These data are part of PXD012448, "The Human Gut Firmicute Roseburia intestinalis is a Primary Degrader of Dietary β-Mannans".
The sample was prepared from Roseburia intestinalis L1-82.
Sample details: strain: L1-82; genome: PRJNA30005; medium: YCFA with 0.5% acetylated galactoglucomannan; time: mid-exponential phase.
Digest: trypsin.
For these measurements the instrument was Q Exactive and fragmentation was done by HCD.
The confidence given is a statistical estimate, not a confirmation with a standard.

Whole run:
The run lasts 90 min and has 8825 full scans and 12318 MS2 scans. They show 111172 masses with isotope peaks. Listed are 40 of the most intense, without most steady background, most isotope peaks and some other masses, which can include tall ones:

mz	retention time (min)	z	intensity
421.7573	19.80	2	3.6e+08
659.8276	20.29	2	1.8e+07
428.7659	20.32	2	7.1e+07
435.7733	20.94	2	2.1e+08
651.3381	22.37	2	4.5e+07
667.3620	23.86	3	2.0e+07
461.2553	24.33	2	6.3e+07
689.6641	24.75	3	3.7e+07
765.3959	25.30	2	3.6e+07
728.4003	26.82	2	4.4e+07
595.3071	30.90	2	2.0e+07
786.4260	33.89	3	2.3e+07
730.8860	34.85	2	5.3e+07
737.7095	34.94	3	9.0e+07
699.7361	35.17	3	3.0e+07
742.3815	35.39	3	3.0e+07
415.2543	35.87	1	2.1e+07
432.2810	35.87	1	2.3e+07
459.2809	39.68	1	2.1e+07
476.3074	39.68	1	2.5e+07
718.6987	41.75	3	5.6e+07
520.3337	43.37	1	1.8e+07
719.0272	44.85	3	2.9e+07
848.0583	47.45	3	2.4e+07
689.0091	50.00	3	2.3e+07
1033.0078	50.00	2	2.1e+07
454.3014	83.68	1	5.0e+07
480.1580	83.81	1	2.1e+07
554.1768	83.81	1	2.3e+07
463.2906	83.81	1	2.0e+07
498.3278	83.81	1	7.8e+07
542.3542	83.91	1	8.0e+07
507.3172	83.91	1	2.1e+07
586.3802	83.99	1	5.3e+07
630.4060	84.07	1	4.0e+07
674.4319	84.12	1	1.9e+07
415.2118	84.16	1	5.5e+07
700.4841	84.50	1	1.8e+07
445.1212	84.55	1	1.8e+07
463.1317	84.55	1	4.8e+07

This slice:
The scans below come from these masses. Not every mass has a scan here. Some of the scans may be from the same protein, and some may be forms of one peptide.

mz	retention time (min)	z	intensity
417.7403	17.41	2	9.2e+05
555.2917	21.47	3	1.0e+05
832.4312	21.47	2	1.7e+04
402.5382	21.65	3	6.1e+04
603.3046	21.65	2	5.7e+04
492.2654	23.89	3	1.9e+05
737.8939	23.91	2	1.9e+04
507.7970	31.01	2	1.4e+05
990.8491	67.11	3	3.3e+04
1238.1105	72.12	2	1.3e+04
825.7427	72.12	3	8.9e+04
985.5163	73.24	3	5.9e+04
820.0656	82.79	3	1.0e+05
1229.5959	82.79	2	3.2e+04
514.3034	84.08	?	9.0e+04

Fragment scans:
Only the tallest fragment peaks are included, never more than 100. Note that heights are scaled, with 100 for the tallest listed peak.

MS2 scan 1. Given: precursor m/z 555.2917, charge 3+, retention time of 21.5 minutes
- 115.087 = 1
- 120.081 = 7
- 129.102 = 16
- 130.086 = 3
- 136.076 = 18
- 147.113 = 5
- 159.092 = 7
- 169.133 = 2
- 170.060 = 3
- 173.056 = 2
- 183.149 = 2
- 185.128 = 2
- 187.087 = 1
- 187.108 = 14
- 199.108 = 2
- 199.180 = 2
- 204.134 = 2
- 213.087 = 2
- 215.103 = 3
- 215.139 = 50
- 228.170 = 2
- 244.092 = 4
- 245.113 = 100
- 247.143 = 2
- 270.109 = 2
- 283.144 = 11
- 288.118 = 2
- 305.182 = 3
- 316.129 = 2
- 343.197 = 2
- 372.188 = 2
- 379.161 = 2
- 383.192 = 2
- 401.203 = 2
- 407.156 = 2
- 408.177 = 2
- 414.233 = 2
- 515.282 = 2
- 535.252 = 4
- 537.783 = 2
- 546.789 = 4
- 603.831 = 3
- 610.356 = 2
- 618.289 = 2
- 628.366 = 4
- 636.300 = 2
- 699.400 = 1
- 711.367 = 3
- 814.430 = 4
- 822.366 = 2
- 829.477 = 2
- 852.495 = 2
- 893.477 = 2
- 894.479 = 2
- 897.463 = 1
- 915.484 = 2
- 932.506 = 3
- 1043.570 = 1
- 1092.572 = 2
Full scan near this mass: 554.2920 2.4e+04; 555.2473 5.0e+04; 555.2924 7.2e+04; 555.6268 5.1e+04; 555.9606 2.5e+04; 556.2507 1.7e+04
Best match: KVDATIADTKN(deam)GAYPV
Match confidence: 90%
Protein: Conserved carboxylase domain protein (RIL182_02104, C7GDI5)
Peak annotations:
136.076 → Imm-Y
199.108 → b4-NH3^2
215.139 → y2
228.170 → b2
244.092 → internal N(deam)GA
270.109 → internal DAT-H2O
288.118 → internal DAT
343.197 → b3
372.188 → internal KN(deam)GA
401.203 → internal DATI
407.156 → internal N(deam)GAY
414.233 → b4
515.282 → b5
610.356 → b6-H2O
628.366 → b6
699.400 → b7
814.430 → b8
897.463 → b9-H2O
915.484 → b9
1043.570 → b10

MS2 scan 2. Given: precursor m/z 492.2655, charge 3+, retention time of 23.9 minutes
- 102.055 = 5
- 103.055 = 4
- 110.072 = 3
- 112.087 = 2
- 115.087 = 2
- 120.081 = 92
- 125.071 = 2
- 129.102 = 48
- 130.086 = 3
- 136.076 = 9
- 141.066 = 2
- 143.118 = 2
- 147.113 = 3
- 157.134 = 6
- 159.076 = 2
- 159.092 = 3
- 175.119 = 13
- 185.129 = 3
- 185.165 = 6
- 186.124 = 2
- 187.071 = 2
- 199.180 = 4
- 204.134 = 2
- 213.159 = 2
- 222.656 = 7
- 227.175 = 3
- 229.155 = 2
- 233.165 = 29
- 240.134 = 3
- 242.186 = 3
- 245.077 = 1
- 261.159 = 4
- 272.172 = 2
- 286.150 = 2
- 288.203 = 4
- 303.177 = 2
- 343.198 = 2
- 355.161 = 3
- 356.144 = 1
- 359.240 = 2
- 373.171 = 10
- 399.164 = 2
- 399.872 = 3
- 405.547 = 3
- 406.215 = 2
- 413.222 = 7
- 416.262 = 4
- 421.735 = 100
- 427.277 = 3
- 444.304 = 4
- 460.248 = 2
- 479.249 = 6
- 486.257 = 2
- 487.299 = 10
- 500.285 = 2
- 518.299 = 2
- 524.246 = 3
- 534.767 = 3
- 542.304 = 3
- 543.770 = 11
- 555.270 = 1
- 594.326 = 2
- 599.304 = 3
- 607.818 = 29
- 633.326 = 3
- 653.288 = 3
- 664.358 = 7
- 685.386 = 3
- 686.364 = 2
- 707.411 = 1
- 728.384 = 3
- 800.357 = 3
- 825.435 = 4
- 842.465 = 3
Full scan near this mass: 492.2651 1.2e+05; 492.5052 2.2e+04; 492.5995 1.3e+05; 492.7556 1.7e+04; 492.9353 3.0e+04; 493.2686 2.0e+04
Best match: FLKEDPWDRLR
Match confidence: 99%
Protein: Conserved carboxylase domain protein (RIL182_02104, C7GDI5)
Peak annotations:
102.055 → Imm-E
112.087 → Imm-R-NH3
120.081 → Imm-F
159.092 → Imm-W
175.119 → y1
186.124 → b3-H2O^2
222.656 → y3^2
233.165 → a2
242.186 → internal LK
245.077 → internal ED
261.159 → b2
288.203 → y2
355.161 → internal KED-H2O
373.171 → internal KED
399.164 → internal DPW
405.547 → y9^3
413.222 → y6-NH3^2
421.735 → y6^2
427.277 → y3-NH3
444.304 → y3
479.249 → y7^2
486.257 → precursor-H2O^3
500.285 → b4-H2O
518.299 → b4
534.767 → y8-H2O^2
542.304 → y4-NH3
543.770 → y8^2
555.270 → internal PWDR
599.304 → y9-NH3^2
607.818 → y9^2
633.326 → b5
664.358 → y10^2
728.384 → y5-NH3
825.435 → y6-NH3
842.465 → y6

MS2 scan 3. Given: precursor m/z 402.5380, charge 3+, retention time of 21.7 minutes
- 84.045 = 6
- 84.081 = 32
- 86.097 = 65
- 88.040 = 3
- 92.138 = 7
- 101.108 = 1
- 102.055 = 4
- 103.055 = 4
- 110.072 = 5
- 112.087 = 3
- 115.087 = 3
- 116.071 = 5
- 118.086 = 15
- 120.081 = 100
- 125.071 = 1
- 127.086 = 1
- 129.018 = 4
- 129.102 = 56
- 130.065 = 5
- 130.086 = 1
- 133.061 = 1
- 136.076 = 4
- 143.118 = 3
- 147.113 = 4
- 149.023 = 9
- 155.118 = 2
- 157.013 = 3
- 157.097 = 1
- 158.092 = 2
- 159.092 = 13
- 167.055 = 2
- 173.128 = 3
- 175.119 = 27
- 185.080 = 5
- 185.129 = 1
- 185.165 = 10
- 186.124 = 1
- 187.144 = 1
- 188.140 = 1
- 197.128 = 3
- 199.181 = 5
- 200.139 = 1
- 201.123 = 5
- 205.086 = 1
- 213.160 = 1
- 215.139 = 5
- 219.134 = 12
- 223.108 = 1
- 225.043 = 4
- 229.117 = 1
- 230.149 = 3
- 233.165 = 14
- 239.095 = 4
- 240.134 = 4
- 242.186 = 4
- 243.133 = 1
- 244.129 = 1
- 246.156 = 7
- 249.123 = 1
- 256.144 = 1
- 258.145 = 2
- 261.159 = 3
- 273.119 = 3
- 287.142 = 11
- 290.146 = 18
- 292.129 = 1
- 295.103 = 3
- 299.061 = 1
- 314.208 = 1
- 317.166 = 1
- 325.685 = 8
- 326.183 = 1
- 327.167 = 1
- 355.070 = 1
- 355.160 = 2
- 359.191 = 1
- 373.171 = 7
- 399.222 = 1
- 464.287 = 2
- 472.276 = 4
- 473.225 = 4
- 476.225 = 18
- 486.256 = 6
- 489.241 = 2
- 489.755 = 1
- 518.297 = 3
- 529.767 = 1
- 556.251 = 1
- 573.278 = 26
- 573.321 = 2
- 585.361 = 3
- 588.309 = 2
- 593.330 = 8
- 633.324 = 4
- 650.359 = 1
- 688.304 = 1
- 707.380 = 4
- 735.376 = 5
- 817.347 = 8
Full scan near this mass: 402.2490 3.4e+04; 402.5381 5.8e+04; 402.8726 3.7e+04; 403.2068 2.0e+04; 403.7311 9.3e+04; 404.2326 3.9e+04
Compared with scan 2, this peptide measures about 269.18 Da lighter. The peaks in common include scan 2's b2, b4, b5 and y1. Shifted by that mass, divided by the ion's charge: scan 2's y6 to 573.278 (y4 here), y6^2 to 287.142 (y4^2 here), y9^2 to 473.225 (y7^2 here), y10^2 to 529.767 (y8^2 here).
Best match: FLKEDPWDR
Match confidence: 99%
Protein: Conserved carboxylase domain protein (RIL182_02104, C7GDI5)
Peak annotations:
84.045 → Imm-E-H2O
84.081 → Imm-K-NH3
86.097 → Imm-L/I
88.040 → Imm-D
101.108 → Imm-K
102.055 → Imm-E
112.087 → Imm-R-NH3
120.081 → Imm-F
158.092 → y1-NH3
159.092 → Imm-W
175.119 → y1
186.124 → b3-H2O^2
230.149 → internal KE-CO
233.165 → a2
240.134 → internal KE-H2O
242.186 → internal LK
258.145 → internal KE
261.159 → b2
273.119 → y2-NH3
287.142 → y4^2
290.146 → y2
317.166 → b5^2
355.160 → internal KED-H2O
373.171 → internal KED
473.225 → y7^2
476.225 → y3
486.256 → internal LKED
518.297 → b4
529.767 → y8^2
556.251 → y4-NH3
573.278 → y4
633.324 → b5
688.304 → y5
817.347 → y6

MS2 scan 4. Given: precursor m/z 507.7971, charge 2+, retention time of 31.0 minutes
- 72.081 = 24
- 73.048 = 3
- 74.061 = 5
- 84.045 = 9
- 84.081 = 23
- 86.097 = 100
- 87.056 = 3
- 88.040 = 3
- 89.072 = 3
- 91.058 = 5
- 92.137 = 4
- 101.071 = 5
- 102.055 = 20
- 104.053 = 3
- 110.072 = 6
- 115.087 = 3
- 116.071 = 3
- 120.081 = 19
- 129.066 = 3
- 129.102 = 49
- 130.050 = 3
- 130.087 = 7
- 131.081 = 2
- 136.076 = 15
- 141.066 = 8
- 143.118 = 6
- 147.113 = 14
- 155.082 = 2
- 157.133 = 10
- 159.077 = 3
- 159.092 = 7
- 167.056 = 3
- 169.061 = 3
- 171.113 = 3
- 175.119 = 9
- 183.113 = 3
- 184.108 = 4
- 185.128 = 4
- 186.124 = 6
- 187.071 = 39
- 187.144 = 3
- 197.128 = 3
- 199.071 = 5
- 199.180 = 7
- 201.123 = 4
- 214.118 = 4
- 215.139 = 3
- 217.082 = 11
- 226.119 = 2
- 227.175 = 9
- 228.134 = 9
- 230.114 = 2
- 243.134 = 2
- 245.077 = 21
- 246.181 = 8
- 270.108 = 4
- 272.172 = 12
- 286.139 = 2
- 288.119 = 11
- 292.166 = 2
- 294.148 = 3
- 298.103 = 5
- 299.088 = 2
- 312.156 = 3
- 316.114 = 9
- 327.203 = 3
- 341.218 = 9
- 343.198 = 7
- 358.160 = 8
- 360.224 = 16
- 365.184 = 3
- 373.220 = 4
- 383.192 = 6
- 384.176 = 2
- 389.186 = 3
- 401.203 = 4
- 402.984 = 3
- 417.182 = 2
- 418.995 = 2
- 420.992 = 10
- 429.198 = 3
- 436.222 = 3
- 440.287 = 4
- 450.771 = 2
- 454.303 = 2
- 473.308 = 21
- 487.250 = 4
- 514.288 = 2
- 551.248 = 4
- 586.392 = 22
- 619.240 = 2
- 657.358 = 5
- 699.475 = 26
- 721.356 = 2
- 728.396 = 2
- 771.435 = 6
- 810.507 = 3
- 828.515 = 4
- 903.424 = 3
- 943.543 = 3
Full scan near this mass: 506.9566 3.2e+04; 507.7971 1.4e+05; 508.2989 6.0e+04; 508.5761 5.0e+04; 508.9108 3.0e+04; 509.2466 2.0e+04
Best match: ADELVRAIK
Match confidence: 40%
Protein: Conserved carboxylase domain protein (RIL182_02104, C7GDI5), if the peptide is right
Peak annotations:
72.081 → Imm-V
84.045 → Imm-E-H2O
84.081 → Imm-K-NH3
86.097 → Imm-L/I
88.040 → Imm-D
102.055 → Imm-E
129.102 → y1-H2O
130.087 → y1-NH3
147.113 → y1
159.077 → a2
169.061 → b2-H2O
187.071 → b2
288.119 → a3
298.103 → b3-H2O
316.114 → b3
358.160 → internal DEL
401.203 → a4
429.198 → b4
586.392 → y5
699.475 → y6
810.507 → y7-H2O
828.515 → y7
943.543 → y8

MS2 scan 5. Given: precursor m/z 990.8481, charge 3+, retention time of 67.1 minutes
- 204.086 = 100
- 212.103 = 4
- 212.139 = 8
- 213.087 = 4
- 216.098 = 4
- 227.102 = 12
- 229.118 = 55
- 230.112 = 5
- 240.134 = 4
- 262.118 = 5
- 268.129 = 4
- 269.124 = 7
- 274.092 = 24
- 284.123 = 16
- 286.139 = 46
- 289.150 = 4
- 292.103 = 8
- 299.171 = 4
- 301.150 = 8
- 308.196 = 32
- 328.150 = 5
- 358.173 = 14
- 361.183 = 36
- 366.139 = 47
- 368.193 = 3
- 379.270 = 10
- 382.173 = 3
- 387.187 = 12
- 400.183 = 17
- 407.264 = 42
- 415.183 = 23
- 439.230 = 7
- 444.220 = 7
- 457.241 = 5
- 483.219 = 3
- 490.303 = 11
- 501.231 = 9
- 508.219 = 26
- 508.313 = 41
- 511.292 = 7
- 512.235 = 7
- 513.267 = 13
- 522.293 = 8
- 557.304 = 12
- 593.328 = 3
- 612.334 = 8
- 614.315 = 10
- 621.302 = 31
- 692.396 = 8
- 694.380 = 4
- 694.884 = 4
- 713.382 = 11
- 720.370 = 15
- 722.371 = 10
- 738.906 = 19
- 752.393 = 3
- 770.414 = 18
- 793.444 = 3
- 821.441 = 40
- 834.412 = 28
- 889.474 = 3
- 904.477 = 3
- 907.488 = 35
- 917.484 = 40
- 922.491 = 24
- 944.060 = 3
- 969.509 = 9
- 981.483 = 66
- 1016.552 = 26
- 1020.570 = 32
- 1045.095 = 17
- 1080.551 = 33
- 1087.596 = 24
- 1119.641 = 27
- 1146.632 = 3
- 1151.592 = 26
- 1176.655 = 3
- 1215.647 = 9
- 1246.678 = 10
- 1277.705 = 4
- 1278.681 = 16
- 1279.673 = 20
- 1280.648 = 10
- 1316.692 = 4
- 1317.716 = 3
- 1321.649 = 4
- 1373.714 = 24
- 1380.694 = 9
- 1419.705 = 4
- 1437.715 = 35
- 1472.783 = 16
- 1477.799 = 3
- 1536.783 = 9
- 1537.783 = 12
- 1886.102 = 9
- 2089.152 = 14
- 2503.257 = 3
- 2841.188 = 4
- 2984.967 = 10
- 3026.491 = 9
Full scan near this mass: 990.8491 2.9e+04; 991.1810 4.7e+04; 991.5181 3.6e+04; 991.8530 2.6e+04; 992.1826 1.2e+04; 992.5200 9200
Best match: DLGEPPLVTPSSQIVGTQAVFNVLM(ox)GER
Match confidence: 99%
Protein: Conserved carboxylase domain protein (RIL182_02104, C7GDI5)
Peak annotations:
229.118 → b2
268.129 → b3-H2O
284.123 → internal GEP
286.139 → b3
299.171 → internal QAV
301.150 → internal TQA
308.196 → internal PPL
358.173 → internal GTQA
361.183 → y3
387.187 → a4
400.183 → internal PSSQ
407.264 → internal PPLV
415.183 → b4
444.220 → y4-CH4SO
508.219 → y4
508.313 → internal PPLVT
512.235 → b5
513.267 → internal PSSQI
557.304 → y5-CH4SO
612.334 → internal PSSQIV
621.302 → y5
694.380 → a7
720.370 → y6
722.371 → b7
770.414 → y7-CH4SO
793.444 → a8
821.441 → b8
834.412 → y7
889.474 → y16^2
904.477 → b9-H2O
917.484 → y8-CH4SO
922.491 → b9
969.509 → precursor-CH4SO^3
981.483 → y8
1016.552 → y9-CH4SO
1080.551 → y9
1087.596 → y10-CH4SO
1151.592 → y10
1215.647 → y11-CH4SO
1246.678 → y24-CH4SO^2
1278.681 → y24^2
1316.692 → y12-CH4SO
1373.714 → y13-CH4SO
1380.694 → y12
1419.705 → y13-H2O
1437.715 → y13
1472.783 → y14-CH4SO
1536.783 → y14
1537.783 → y14 M+1

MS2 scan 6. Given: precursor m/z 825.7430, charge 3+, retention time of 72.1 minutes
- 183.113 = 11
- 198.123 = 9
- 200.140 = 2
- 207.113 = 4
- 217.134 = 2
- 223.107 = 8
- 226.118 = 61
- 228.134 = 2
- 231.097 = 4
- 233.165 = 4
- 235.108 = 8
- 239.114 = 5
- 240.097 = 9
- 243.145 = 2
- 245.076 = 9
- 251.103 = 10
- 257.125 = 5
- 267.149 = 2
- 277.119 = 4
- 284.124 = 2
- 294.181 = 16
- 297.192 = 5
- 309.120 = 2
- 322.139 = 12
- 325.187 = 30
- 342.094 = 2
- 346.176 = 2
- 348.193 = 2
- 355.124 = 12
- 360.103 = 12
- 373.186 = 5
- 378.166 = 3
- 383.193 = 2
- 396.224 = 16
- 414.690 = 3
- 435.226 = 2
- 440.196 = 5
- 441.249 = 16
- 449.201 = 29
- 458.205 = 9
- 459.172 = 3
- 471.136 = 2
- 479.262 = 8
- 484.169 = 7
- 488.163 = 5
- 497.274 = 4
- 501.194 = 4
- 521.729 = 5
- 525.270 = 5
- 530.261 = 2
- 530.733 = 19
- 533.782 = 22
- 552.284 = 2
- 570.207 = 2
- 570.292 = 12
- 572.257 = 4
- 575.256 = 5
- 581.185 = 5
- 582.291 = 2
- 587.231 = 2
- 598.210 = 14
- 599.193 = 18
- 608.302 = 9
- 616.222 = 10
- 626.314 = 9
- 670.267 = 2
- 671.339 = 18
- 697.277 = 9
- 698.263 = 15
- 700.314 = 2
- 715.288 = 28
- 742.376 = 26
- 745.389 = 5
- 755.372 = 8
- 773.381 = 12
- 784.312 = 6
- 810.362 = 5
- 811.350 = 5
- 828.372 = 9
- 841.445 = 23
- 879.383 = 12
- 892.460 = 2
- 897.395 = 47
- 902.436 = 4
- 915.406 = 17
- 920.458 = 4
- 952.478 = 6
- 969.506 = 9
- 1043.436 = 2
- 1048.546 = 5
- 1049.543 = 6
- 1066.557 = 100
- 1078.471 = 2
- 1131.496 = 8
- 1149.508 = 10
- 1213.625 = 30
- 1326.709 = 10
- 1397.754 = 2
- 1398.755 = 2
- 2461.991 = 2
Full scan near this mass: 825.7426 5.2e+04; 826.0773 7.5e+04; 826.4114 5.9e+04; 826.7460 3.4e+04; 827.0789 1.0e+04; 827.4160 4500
Best match: QQDEDVLSYALFPQVATEFFK
Match confidence: 99%
Protein: Conserved carboxylase domain protein (RIL182_02104, C7GDI5)
Peak annotations:
198.123 → internal PQ-CO
200.140 → internal QV-CO
207.113 → internal YA-CO
223.107 → internal SY-CO
226.118 → internal PQ
228.134 → internal QV
231.097 → internal TE
235.108 → internal YA
239.114 → b2-H2O
240.097 → b2-NH3
245.076 → internal DE
251.103 → internal SY
257.125 → b2
277.119 → internal EF
294.181 → y2
322.139 → internal SYA
325.187 → internal PQV
342.094 → internal DED-H2O
348.193 → internal YAL
355.124 → b3-NH3
360.103 → internal DED
373.186 → internal FPQ
378.166 → internal TEF
396.224 → internal PQVA
435.226 → internal LSYA
441.249 → y3
449.201 → internal ATEF
459.172 → internal DEDV
484.169 → b4-NH3
488.163 → internal QDED
497.274 → internal PQVAT
501.194 → b4
525.270 → y9-NH3^2
533.782 → y9^2
552.284 → y4-H2O
570.292 → y4
598.210 → b5-H2O
599.193 → b5-NH3
616.222 → b5
626.314 → internal PQVATE
671.339 → y5
697.277 → b6-H2O
698.263 → b6-NH3
715.288 → b6
742.376 → y6
810.362 → b7-H2O
811.350 → b7-NH3
828.372 → b7
841.445 → y7
897.395 → b8-H2O
915.406 → b8
952.478 → y8-NH3
969.506 → y8
1048.546 → y9-H2O
1049.543 → y9-H2O M+1
1066.557 → y9
1078.471 → b9
1131.496 → b10-H2O
1149.508 → b10
1213.625 → y10
1326.709 → y11
1397.754 → y12
1398.755 → y12 M+1

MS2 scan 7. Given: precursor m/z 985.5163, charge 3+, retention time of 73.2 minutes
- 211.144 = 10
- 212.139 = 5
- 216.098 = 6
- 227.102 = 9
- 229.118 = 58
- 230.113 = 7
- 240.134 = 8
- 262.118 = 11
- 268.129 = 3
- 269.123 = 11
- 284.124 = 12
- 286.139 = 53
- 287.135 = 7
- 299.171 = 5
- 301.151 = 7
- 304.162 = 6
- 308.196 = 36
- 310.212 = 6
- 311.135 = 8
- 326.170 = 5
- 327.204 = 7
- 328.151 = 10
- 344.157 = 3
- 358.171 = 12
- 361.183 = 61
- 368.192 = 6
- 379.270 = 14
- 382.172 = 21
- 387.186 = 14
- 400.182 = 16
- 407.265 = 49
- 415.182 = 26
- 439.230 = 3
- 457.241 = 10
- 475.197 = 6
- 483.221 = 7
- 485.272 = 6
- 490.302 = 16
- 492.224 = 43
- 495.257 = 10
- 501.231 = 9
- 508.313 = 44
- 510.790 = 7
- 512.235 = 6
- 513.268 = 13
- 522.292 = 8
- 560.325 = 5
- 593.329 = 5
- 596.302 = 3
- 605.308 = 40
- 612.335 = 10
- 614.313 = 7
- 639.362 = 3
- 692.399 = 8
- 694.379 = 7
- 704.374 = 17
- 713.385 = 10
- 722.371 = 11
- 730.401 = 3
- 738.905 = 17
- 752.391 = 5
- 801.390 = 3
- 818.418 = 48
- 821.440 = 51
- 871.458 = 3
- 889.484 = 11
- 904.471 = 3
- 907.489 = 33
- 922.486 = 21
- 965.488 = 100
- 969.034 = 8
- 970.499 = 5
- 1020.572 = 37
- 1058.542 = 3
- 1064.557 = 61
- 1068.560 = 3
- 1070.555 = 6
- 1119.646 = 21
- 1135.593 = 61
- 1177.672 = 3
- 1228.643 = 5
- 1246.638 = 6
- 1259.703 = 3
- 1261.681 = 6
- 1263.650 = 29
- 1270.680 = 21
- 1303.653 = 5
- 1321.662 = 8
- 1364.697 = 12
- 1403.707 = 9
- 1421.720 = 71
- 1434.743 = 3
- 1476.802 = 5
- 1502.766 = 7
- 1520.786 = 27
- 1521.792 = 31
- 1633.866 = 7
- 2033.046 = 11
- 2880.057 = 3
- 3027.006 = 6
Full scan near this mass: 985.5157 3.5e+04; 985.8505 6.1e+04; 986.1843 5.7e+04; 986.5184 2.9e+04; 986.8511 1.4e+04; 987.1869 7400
Compared with scan 5, the neutral mass is about 16.00 Da lighter. Recurring here: scan 5's b2, b3, b4, b5, b7, b8, b9 and y3. Moved by the same mass: that scan's y4 to 492.224, y5 to 605.308, y6 to 704.374, y7 to 818.418, y8 to 965.488.
Best match: DLGEPPLVTPSSQIVGTQAVFNVLMGER
Match confidence: 99%
Protein: Conserved carboxylase domain protein (RIL182_02104, C7GDI5)
Peak annotations:
211.144 → internal PL
216.098 → internal SQ
227.102 → internal EP
229.118 → b2
230.113 → internal TQ
262.118 → internal FN
268.129 → b3-H2O
284.124 → internal GEP
286.139 → b3
287.135 → y2-NH3
299.171 → internal QAV
301.151 → internal TQA
304.162 → y2
308.196 → internal PPL
310.212 → internal PLV
327.204 → internal NVL
344.157 → y3-NH3
358.171 → internal GTQA
361.183 → y3
387.186 → a4
400.182 → internal PSSQ
407.265 → internal PPLV
415.182 → b4
475.197 → y4-NH3
492.224 → y4
508.313 → internal PPLVT
512.235 → b5
513.268 → internal PSSQI
605.308 → y5
612.335 → internal PSSQIV
694.379 → a7
704.374 → y6
722.371 → b7
752.391 → y14-NH3^2
801.390 → y7-NH3
818.418 → y7
821.440 → b8
904.471 → b9-H2O
922.486 → b9
965.488 → y8
1058.542 → y20-H2O^2
1064.557 → y9
1135.593 → y10
1261.681 → y24-H2O^2
1263.650 → y11
1270.680 → y24^2
1303.653 → b13-H2O
1321.662 → b13
1364.697 → y12
1403.707 → y13-H2O
1421.720 → y13
1434.743 → b14
1502.766 → y14-H2O
1520.786 → y14
1521.792 → y14 M+1
1633.866 → y15
2033.046 → y19

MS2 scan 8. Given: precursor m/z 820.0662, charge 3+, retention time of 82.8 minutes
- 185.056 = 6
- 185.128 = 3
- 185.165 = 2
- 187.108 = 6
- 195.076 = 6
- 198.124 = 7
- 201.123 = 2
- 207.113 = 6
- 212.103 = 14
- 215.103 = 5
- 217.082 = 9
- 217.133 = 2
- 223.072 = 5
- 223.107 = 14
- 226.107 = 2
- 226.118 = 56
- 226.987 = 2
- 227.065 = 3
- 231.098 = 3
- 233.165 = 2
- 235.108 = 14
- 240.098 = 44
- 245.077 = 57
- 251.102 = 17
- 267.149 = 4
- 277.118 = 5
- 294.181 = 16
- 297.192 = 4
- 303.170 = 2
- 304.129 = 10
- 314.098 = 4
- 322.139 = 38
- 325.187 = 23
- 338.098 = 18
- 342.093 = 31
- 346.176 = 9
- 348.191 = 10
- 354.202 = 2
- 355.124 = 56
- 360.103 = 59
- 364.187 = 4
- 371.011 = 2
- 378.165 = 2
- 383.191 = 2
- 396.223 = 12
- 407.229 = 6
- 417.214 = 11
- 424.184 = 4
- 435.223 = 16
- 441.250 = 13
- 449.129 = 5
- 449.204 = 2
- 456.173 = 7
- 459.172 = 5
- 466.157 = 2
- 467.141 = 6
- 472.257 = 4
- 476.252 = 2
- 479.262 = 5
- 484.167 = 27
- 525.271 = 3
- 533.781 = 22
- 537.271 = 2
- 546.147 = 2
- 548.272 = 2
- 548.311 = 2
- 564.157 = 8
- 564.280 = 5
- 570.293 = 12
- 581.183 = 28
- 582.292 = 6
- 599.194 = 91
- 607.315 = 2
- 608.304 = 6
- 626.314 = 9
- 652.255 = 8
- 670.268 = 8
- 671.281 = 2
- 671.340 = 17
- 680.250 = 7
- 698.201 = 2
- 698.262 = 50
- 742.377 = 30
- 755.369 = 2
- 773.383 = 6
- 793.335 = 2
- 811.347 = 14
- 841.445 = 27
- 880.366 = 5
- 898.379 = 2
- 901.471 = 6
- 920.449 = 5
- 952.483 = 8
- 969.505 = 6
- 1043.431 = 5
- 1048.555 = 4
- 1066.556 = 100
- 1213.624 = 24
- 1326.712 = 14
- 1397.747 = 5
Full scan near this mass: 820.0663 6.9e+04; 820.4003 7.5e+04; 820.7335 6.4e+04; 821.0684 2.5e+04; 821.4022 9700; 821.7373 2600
Compared with scan 6, this peptide measures about 17.03 Da lighter. The peaks in common include that scan's y6, y7, y8, y9, y9^2, y10, y11 and y12. Moved by the same mass: scan 6's b2 to 240.098, b4 to 484.167, b5 to 599.194, b6 to 698.262, b7 to 811.347.
Best match: (pyro)-QQDEDVLSYALFPQVATEFFK
Match confidence: 99%
Protein: Conserved carboxylase domain protein (RIL182_02104, C7GDI5)
Peak annotations:
185.128 → internal AL
187.108 → internal DV-CO
198.124 → internal PQ-CO
201.123 → internal LS
207.113 → internal YA-CO
212.103 → a2
215.103 → internal DV
217.082 → internal DE-CO
223.072 → b2-NH3
223.107 → internal SY-CO
226.118 → internal PQ
227.065 → internal DE-H2O
231.098 → internal TE
235.108 → internal YA
240.098 → b2
245.077 → internal DE
251.102 → internal SY
277.118 → internal EF
294.181 → y2
304.129 → internal SYA-H2O
322.139 → internal SYA
325.187 → internal PQV
338.098 → b3-NH3
342.093 → internal DED-H2O
346.176 → internal LSY-H2O
348.191 → internal YAL
355.124 → b3
360.103 → internal DED
364.187 → internal LSY
378.165 → internal TEF
396.223 → internal PQVA
424.184 → internal EFF
435.223 → internal LSYA
441.250 → y3
449.204 → internal ATEF
456.173 → a4
459.172 → internal DEDV
466.157 → b4-H2O
467.141 → b4-NH3
472.257 → internal FPQV
476.252 → y8-H2O^2
484.167 → b4
525.271 → y9-NH3^2
533.781 → y9^2
570.293 → y4
581.183 → b5-H2O
599.194 → b5
607.315 → y10^2
626.314 → internal PQVATE
670.268 → a6
671.340 → y5
680.250 → b6-H2O
698.262 → b6
742.377 → y6
793.335 → b7-H2O
811.347 → b7
841.445 → y7
880.366 → b8-H2O
898.379 → b8
952.483 → y8-NH3
969.505 → y8
1043.431 → b9-H2O
1048.555 → y9-H2O
1066.556 → y9
1213.624 → y10
1326.712 → y11
1397.747 → y12

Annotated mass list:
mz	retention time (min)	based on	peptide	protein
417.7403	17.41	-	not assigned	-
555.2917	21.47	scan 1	KVDATIADTKN(deam)GAYPV	Conserved carboxylase domain protein (C7GDI5)
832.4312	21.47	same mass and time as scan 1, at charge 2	KVDATIADTKN(deam)GAYPV	Conserved carboxylase domain protein (C7GDI5)
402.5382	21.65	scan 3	FLKEDPWDR	Conserved carboxylase domain protein (C7GDI5)
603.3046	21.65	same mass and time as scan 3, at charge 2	FLKEDPWDR	Conserved carboxylase domain protein (C7GDI5)
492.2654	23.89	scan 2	FLKEDPWDRLR	Conserved carboxylase domain protein (C7GDI5)
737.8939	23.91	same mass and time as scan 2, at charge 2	FLKEDPWDRLR	Conserved carboxylase domain protein (C7GDI5)
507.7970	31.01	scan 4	ADELVRAIK (only a guess)	Conserved carboxylase domain protein (C7GDI5), if the peptide is right
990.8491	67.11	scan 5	DLGEPPLVTPSSQIVGTQAVFNVLM(ox)GER	Conserved carboxylase domain protein (C7GDI5)
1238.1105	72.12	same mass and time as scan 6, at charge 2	QQDEDVLSYALFPQVATEFFK	Conserved carboxylase domain protein (C7GDI5)
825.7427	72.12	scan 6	QQDEDVLSYALFPQVATEFFK	Conserved carboxylase domain protein (C7GDI5)
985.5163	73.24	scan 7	DLGEPPLVTPSSQIVGTQAVFNVLMGER	Conserved carboxylase domain protein (C7GDI5)
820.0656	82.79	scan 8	(pyro)-QQDEDVLSYALFPQVATEFFK	Conserved carboxylase domain protein (C7GDI5)
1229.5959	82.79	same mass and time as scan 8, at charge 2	(pyro)-QQDEDVLSYALFPQVATEFFK	Conserved carboxylase domain protein (C7GDI5)
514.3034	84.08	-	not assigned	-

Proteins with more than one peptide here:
- Scans 1, 2, 3, 5, 6, 7 and 8: 5 peptides of Conserved carboxylase domain protein (RIL182_02104, C7GDI5). These scans cover residues 62-72, 338-365, 429-449 and 457-472 of its 472 residues. Scan 4 may belong here too.